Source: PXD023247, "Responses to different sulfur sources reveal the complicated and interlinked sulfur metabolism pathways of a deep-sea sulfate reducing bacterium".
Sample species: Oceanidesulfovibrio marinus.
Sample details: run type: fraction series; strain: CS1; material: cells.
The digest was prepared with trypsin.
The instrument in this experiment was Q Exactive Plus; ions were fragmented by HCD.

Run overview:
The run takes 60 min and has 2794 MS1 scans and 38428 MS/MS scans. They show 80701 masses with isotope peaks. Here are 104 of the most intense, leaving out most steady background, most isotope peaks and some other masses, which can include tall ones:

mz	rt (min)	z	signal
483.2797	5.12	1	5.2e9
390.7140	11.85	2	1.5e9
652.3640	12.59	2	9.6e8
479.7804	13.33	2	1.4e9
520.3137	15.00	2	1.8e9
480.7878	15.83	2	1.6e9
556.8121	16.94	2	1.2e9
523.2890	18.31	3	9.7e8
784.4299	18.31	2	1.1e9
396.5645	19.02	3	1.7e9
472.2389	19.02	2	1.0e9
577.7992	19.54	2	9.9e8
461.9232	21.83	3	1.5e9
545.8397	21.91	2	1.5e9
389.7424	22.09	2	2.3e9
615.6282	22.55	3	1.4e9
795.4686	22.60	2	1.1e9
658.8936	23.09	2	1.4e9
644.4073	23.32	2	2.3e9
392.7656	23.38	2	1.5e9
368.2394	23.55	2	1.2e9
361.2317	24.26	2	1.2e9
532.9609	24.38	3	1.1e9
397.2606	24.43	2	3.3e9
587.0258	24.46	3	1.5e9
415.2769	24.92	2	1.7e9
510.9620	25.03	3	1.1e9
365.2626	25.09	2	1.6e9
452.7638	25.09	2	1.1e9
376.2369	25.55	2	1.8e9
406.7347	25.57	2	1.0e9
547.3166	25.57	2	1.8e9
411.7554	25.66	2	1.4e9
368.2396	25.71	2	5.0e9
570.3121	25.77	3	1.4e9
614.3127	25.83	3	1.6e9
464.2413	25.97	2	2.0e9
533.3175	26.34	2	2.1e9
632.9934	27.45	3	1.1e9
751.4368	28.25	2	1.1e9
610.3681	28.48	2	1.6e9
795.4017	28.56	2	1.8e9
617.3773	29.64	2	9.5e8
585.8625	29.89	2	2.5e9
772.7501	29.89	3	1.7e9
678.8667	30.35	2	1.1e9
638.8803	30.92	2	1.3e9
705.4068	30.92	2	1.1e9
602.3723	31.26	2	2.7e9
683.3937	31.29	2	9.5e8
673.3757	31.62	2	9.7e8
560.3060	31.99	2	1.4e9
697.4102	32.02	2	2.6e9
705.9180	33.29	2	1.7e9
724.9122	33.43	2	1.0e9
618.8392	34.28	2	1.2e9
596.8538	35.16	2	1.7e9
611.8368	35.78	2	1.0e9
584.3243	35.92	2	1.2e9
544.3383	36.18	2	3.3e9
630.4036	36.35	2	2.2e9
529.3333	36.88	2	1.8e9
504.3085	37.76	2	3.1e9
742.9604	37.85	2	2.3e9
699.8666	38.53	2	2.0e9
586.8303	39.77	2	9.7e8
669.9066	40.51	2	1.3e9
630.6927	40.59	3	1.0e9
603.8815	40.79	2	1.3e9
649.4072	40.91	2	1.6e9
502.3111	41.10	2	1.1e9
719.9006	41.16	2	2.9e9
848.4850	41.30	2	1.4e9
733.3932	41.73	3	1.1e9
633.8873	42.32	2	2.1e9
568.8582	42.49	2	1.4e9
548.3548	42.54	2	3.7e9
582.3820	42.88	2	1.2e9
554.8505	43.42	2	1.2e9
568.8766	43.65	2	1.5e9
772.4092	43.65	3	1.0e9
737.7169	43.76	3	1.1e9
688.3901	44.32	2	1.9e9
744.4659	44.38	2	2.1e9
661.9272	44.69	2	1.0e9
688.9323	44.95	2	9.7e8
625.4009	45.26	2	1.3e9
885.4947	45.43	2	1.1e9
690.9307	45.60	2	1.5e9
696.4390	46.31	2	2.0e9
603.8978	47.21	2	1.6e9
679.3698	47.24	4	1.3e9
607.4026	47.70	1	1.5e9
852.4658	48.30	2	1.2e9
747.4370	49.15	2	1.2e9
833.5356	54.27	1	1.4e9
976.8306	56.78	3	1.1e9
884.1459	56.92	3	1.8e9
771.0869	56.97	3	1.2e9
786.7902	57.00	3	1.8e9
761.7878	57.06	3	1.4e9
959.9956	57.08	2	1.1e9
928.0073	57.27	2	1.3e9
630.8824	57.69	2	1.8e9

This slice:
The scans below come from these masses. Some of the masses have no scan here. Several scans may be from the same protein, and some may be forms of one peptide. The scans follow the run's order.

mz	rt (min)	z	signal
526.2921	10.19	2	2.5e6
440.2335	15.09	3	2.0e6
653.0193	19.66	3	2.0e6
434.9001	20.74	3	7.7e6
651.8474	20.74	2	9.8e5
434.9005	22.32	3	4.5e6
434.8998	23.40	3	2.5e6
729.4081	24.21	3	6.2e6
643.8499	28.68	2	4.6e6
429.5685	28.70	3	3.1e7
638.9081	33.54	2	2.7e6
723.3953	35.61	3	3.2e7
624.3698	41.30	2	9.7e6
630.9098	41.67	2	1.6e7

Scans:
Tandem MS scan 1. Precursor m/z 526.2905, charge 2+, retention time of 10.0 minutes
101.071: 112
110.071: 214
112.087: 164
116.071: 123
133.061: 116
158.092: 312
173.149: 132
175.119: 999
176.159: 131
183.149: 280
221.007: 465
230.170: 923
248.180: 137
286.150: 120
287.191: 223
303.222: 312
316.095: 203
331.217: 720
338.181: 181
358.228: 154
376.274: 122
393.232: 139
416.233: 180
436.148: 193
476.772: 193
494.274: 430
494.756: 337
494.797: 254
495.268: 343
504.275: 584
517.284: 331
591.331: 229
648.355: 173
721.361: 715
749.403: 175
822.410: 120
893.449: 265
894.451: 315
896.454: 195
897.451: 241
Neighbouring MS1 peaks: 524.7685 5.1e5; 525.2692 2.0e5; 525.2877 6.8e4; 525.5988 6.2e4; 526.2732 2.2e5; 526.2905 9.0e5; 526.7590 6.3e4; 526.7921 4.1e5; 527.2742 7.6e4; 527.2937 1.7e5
Candidate sequences: {"(+229.16)-TPYGTQR": "leaning, 75%"}
From: Dehydrogenase (E8L03_11100, A0ABX6NL14), if the peptide is right
Annotated peaks:
175.119 → y1
721.361 → y6
331.217 → b1
591.331 → b3
648.355 → b4
749.403 → b5
158.092 → y1-NH3
286.150 → y2-NH3
303.222 → a1
517.284 → precursor-H2O^2+
101.071 → Q immonium
112.087 → R-NH3 immonium
230.170 → tag ion

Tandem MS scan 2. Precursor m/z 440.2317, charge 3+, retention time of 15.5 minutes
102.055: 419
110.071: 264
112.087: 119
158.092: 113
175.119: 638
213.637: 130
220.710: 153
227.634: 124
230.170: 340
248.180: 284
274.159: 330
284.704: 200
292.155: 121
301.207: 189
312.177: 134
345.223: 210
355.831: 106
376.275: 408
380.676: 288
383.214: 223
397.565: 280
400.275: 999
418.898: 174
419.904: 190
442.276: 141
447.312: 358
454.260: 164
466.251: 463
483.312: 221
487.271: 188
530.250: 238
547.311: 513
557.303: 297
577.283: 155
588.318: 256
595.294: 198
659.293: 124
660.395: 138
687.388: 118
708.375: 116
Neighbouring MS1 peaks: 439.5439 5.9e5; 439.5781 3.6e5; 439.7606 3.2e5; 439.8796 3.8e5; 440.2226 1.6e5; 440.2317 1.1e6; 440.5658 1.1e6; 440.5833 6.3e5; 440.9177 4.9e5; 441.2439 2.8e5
Candidate sequences: {"(+229.16)-AVM(+15.99)LEM(+15.99)AHR": "confident, 99%"}
From: Dehydrogenase (E8L03_11100, A0ABX6NL14)
Annotated peaks:
175.119 → y1
312.177 → y2
383.214 → y3
530.250 → y4
659.293 → y5
301.207 → b1
400.275 → b2
547.311 → b3
660.395 → b4
158.092 → y1-NH3
466.251 → y4-CH4SO
595.294 → y5-CH4SO
708.375 → y6-CH4SO
483.312 → b3-CH4SO
418.898 → precursor-CH4SO^3+
102.055 → E immonium
110.071 → H immonium
112.087 → R-NH3 immonium
230.170 → tag ion

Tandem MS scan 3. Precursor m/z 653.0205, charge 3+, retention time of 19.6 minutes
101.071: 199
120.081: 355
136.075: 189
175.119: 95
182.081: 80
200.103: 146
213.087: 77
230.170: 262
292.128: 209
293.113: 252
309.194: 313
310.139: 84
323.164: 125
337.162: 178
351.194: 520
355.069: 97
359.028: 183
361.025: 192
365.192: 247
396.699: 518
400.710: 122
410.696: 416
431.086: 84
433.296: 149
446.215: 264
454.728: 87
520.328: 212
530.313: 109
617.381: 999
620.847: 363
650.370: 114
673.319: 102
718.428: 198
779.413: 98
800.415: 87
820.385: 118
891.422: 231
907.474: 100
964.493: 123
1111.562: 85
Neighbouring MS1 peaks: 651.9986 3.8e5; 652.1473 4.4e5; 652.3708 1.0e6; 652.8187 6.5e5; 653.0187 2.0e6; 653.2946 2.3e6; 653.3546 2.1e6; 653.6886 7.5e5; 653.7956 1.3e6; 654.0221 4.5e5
Candidate sequences: {"K(+229.16)YEEQGFQTPSGK(+229.16)": "fairly confident, 95%"}
From: Dehydrogenase (E8L03_11100, A0ABX6NL14)
Annotated peaks:
433.296 → y2
520.328 → y3
617.381 → y4
309.194 → y4^2+
718.428 → y5
650.370 → b3
779.413 → b4
907.474 → b5
964.493 → b6
1111.562 → b7
101.071 → Q immonium
120.081 → F immonium
136.075 → Y immonium
230.170 → tag ion

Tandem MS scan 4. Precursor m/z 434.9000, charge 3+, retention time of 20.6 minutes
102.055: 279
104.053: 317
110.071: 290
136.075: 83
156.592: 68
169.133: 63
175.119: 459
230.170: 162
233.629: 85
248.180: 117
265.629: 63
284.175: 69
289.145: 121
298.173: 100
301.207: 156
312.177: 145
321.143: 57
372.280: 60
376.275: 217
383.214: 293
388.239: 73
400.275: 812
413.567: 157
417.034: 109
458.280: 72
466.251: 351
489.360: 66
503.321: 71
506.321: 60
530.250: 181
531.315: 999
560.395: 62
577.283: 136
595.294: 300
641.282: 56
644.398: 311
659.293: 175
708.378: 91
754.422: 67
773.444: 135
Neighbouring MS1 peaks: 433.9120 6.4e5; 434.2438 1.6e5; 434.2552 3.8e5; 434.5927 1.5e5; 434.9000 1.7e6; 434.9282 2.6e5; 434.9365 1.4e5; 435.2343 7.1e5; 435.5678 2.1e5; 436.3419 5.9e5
Against scan 2, the neutral mass is about 16.00 Da lighter. Shared peaks include scan 2's b1, b2, y1, y2, y3, y4 and y5. Moved by the same mass: that scan's b3 to 531.315, b4 to 644.398.
Candidate sequences: {"(+229.16)-AVMLEM(+15.99)AHR": "confident, 99%"}
From: Dehydrogenase (E8L03_11100, A0ABX6NL14)
Annotated peaks:
175.119 → y1
312.177 → y2
156.592 → y2^2+
383.214 → y3
530.250 → y4
265.629 → y4^2+
659.293 → y5
301.207 → b1
400.275 → b2
531.315 → b3
644.398 → b4
773.444 → b5
466.251 → y4-CH4SO
233.629 → y4-CH4SO^2+
595.294 → y5-CH4SO
641.282 → y5-H2O
321.143 → y5-H2O^2+
708.378 → y6-CH4SO
372.280 → a2
503.321 → a3
413.567 → precursor-CH4SO^3+
102.055 → E immonium
104.053 → M immonium
110.071 → H immonium
230.170 → tag ion

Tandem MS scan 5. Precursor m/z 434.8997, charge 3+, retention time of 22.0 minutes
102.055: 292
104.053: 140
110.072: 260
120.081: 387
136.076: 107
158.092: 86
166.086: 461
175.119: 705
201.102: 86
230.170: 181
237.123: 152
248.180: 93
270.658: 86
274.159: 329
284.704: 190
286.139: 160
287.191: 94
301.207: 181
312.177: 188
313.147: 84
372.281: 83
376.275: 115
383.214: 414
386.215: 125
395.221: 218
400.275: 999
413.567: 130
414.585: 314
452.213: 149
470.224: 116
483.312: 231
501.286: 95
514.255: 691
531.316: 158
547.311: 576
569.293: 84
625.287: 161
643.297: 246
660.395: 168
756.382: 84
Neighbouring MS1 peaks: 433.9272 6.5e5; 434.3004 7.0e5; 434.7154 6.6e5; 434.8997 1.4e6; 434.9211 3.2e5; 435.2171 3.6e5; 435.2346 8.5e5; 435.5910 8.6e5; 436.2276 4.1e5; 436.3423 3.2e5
Same precursor as scan 4. A modification may sit on another residue here, which would move the fragments between the two sites. Shared peaks include that scan's b1, b2, y1, y2 and y3.
Candidate sequences: {"(+229.16)-AVM(+15.99)LEMAHR": "confident, 99%"}
From: Dehydrogenase (E8L03_11100, A0ABX6NL14)
Annotated peaks:
175.119 → y1
312.177 → y2
383.214 → y3
514.255 → y4
643.297 → y5
756.382 → y6
452.213 → y7^2+
301.207 → b1
400.275 → b2
547.311 → b3
660.395 → b4
158.092 → y1-NH3
625.287 → y5-H2O
313.147 → y5-H2O^2+
483.312 → b3-CH4SO
372.281 → a2
413.567 → precursor-CH4SO^3+
102.055 → E immonium
104.053 → M immonium
110.072 → H immonium
230.170 → tag ion

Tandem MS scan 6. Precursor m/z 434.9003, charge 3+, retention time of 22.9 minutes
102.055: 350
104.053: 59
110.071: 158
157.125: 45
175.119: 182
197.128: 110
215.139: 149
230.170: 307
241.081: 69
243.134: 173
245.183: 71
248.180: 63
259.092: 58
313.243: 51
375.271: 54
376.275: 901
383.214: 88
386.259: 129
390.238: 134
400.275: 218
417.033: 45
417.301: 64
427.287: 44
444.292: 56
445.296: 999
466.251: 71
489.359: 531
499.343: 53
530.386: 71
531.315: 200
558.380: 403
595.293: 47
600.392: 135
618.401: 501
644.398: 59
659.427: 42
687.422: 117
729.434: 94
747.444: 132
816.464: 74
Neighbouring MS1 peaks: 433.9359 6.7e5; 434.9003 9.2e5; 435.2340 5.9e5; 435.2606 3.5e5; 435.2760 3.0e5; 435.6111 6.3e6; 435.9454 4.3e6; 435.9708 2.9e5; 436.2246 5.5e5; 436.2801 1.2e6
Same precursor as scan 4, but 2 min later. The peaks in common include scan 4's b2, b3, b4, y1 and y3.
Candidate sequences: {"(+229.16)-AVMLEM(+15.99)AHR": "fairly confident, 90%"}
From: Dehydrogenase (E8L03_11100, A0ABX6NL14)
Annotated peaks:
175.119 → y1
383.214 → y3
400.275 → b2
531.315 → b3
644.398 → b4
466.251 → y4-CH4SO
595.293 → y5-CH4SO
102.055 → E immonium
104.053 → M immonium
110.071 → H immonium
230.170 → tag ion

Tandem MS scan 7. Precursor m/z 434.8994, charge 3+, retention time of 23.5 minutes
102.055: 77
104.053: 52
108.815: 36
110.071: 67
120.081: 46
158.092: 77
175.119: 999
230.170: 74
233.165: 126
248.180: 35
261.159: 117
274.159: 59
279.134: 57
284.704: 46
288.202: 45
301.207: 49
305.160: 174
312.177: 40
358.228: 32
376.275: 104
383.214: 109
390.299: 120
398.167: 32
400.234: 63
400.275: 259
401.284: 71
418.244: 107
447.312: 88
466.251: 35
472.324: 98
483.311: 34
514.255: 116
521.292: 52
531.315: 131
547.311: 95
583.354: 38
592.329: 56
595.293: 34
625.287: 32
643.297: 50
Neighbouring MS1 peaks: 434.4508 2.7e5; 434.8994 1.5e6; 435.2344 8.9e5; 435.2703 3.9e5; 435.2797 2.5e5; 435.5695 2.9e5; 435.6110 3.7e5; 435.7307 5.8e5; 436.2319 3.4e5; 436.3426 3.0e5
Same precursor as scan 5. Recurring here: that scan's b1, b2, b3, y1, y2, y3, y4 and y5.
Candidate sequences: {"(+229.16)-AVM(+15.99)LEMAHR": "confident, 99%"}
From: Dehydrogenase (E8L03_11100, A0ABX6NL14)
Annotated peaks:
175.119 → y1
312.177 → y2
383.214 → y3
514.255 → y4
643.297 → y5
301.207 → b1
400.275 → b2
547.311 → b3
158.092 → y1-NH3
625.287 → y5-H2O
483.311 → b3-CH4SO
102.055 → E immonium
104.053 → M immonium
110.071 → H immonium
230.170 → tag ion

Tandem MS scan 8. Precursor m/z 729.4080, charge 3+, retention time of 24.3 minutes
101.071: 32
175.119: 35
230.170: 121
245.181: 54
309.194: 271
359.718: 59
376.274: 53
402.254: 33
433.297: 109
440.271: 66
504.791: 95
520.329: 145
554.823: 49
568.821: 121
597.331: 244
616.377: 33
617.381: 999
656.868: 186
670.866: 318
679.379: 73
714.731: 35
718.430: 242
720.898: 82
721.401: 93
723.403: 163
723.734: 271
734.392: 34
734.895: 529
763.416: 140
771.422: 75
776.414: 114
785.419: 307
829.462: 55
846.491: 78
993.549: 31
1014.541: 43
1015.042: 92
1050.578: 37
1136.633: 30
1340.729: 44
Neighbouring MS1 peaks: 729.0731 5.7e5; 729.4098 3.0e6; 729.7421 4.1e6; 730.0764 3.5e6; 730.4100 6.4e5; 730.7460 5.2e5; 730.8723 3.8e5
Relative to scan 3, the neutral mass is about 229.16 Da heavier. Recurring here: that scan's y2, y3, y4, y4^2+ and y5. Shifted by that mass: that scan's b5 to 1136.633, b7 to 1340.729.
Candidate sequences: {"(+229.16)-K(+229.16)YEEQGFQTPSGK(+229.16)": "confident, 99%"}
From: Dehydrogenase (E8L03_11100, A0ABX6NL14)
Annotated peaks:
376.274 → y1
433.297 → y2
520.329 → y3
617.381 → y4
309.194 → y4^2+
718.430 → y5
359.718 → y5^2+
846.491 → y6
993.549 → y7
1050.578 → y8
440.271 → b3^2+
504.791 → b4^2+
1136.633 → b5
568.821 → b5^2+
597.331 → b6^2+
1340.729 → b7
670.866 → b7^2+
734.895 → b8^2+
785.419 → b9^2+
829.462 → y6-NH3
776.414 → b9-H2O^2+
723.403 → precursor-H2O^3+
723.734 → precursor-NH3^3+
101.071 → Q immonium
230.170 → tag ion

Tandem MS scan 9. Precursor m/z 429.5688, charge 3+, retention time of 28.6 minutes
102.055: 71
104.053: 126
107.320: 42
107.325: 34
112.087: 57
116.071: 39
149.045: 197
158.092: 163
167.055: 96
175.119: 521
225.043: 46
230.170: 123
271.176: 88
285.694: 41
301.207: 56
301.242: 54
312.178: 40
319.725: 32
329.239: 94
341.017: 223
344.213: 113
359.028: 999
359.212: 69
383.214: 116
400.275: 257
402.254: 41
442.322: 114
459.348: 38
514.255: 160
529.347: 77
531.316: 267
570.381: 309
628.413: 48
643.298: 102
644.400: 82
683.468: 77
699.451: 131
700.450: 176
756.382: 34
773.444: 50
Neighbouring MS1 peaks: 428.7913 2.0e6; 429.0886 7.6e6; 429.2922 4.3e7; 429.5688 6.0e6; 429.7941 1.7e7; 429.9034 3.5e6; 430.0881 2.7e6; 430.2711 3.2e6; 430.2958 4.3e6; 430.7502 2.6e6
Against scan 7, the neutral mass is about 15.99 Da lighter. Shared peaks include that scan's b1, b2, y1, y2, y3, y4 and y5. Shifted by that mass: scan 7's b3 to 531.316.
Candidate sequences: {"(+229.16)-AVMLEMAHR": "confident, 99%"}
From: Dehydrogenase (E8L03_11100, A0ABX6NL14)
Annotated peaks:
175.119 → y1
312.178 → y2
383.214 → y3
514.255 → y4
643.298 → y5
756.382 → y6
301.207 → b1
400.275 → b2
531.316 → b3
644.400 → b4
773.444 → b5
158.092 → y1-NH3
102.055 → E immonium
104.053 → M immonium
112.087 → R-NH3 immonium
230.170 → tag ion

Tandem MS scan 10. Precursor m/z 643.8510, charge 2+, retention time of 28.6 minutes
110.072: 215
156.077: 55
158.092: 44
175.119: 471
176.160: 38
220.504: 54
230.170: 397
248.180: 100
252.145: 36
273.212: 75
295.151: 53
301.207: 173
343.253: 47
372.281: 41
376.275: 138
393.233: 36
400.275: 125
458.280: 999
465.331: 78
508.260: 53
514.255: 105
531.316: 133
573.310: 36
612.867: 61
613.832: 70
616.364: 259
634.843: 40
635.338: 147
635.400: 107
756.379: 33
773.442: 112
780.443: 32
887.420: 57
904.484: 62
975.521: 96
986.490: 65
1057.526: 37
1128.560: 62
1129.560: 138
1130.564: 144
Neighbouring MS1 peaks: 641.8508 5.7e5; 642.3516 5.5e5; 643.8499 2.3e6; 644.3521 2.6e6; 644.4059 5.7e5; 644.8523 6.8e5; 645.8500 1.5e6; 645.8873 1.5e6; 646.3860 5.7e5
Same neutral mass as scan 9, at another charge and at about the same time. The peaks in common include scan 9's b1, b2, b3, b5, y1, y4 and y6.
Candidate sequences: {"(+229.16)-AVMLEMAHR": "confident, 99%"}
From: Dehydrogenase (E8L03_11100, A0ABX6NL14)
Annotated peaks:
175.119 → y1
514.255 → y4
756.379 → y6
887.420 → y7
986.490 → y8
301.207 → b1
400.275 → b2
531.316 → b3
773.442 → b5
904.484 → b6
975.521 → b7
158.092 → y1-NH3
295.151 → y2-NH3
273.212 → a1
372.281 → a2
634.843 → precursor-H2O^2+
635.338 → precursor-NH3^2+
110.072 → H immonium
230.170 → tag ion

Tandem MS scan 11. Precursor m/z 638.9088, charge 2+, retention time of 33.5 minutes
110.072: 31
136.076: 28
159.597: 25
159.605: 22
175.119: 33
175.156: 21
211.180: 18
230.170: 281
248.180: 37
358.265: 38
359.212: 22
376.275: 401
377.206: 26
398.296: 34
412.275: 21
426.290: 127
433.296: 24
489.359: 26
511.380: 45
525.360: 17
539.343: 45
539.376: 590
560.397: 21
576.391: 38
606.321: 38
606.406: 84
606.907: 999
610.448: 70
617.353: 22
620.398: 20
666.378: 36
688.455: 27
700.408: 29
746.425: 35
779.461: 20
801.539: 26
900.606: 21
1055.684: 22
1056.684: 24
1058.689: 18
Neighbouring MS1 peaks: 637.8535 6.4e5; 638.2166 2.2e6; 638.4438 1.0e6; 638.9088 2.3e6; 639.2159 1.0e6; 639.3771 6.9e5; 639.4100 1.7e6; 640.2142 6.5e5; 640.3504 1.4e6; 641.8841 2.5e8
Candidate sequences: {"(+229.16)-M(+15.99)VIQALK(+229.16)": "confident, 99%"}
From: Dehydrogenase (E8L03_11100, A0ABX6NL14)
Annotated peaks:
376.275 → y1
489.359 → y2
560.397 → y3
688.455 → y4
801.539 → y5
900.606 → y6
377.206 → b1
358.265 → y1-H2O
412.275 → b2-CH4SO
525.360 → b3-CH4SO
606.907 → precursor-CH4SO^2+
230.170 → tag ion

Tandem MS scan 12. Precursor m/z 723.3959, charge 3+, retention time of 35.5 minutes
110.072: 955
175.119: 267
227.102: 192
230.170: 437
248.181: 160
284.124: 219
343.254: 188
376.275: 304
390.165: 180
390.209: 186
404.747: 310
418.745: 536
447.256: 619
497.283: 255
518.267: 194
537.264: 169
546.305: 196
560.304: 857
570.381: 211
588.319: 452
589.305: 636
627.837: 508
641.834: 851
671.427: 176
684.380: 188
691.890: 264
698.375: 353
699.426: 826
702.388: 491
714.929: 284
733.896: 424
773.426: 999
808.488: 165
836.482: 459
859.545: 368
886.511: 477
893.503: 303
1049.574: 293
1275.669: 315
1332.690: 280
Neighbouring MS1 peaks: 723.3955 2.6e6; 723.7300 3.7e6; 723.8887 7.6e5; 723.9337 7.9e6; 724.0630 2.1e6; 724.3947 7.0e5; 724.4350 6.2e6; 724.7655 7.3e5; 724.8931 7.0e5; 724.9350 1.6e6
Candidate sequences: {"(+229.16)-IINEHGPEYIAIAQGTGR": "confident, 99%"}
From: Dehydrogenase (E8L03_11100, A0ABX6NL14)
Annotated peaks:
175.119 → y1
390.209 → y4
518.267 → y5
589.305 → y6
702.388 → y7
773.426 → y8
886.511 → y9
1049.574 → y10
1275.669 → y12
1332.690 → y13
343.254 → b1
570.381 → b3
699.426 → b4
836.482 → b5
418.745 → b5^2+
893.503 → b6
447.256 → b6^2+
560.304 → b8^2+
641.834 → b9^2+
698.375 → b10^2+
733.896 → b11^2+
684.380 → y7-H2O
671.427 → a4
808.488 → a5
227.102 → internal PE
284.124 → internal GPE
390.165 → internal PEY
110.072 → H immonium
230.170 → tag ion

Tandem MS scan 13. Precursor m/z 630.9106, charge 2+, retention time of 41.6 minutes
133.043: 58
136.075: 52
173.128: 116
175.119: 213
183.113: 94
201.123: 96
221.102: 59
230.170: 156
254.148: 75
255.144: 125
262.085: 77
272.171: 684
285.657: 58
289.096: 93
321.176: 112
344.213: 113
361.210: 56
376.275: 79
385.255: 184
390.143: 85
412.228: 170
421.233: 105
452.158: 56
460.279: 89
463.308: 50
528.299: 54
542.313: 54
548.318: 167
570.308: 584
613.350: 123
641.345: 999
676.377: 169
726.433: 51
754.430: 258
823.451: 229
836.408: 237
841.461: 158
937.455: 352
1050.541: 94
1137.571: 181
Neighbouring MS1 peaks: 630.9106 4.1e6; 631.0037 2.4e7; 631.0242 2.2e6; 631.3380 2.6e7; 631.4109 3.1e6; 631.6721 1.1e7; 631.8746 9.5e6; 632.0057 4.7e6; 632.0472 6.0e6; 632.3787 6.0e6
Candidate sequences: {"(+229.16)-MVIQALK(+229.16)": "fairly confident, 90%"}
From: Dehydrogenase (E8L03_11100, A0ABX6NL14)
Annotated peaks:
376.275 → y1
361.210 → b1
460.279 → b2
230.170 → tag ion

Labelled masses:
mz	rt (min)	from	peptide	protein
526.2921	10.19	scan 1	(+229.16)-TPYGTQR (uncertain)	Dehydrogenase (A0ABX6NL14), if the peptide is right
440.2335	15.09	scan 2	(+229.16)-AVM(+15.99)LEM(+15.99)AHR	Dehydrogenase (A0ABX6NL14)
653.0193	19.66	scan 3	K(+229.16)YEEQGFQTPSGK(+229.16)	Dehydrogenase (A0ABX6NL14)
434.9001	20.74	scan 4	(+229.16)-AVMLEM(+15.99)AHR	Dehydrogenase (A0ABX6NL14)
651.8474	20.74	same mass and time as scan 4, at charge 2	(+229.16)-AVMLEM(+15.99)AHR	Dehydrogenase (A0ABX6NL14)
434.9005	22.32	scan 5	(+229.16)-AVM(+15.99)LEMAHR	Dehydrogenase (A0ABX6NL14)
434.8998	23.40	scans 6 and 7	(+229.16)-AVM(+15.99)LEMAHR	Dehydrogenase (A0ABX6NL14)
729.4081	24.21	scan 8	(+229.16)-K(+229.16)YEEQGFQTPSGK(+229.16)	Dehydrogenase (A0ABX6NL14)
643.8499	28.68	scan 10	(+229.16)-AVMLEMAHR	Dehydrogenase (A0ABX6NL14)
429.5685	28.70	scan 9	(+229.16)-AVMLEMAHR	Dehydrogenase (A0ABX6NL14)
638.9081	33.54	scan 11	(+229.16)-M(+15.99)VIQALK(+229.16)	Dehydrogenase (A0ABX6NL14)
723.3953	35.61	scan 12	(+229.16)-IINEHGPEYIAIAQGTGR	Dehydrogenase (A0ABX6NL14)
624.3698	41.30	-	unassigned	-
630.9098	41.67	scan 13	(+229.16)-MVIQALK(+229.16)	Dehydrogenase (A0ABX6NL14)

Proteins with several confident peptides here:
- Scans 2, 3, 4, 5, 6, 7, 8, 9, 10, 11, 12 and 13: 4 peptides of Dehydrogenase (E8L03_11100, A0ABX6NL14). These scans cover residues 92-109, 185-191, 473-481 and 525-537 of its 709 residues. Scan 1 may belong here too.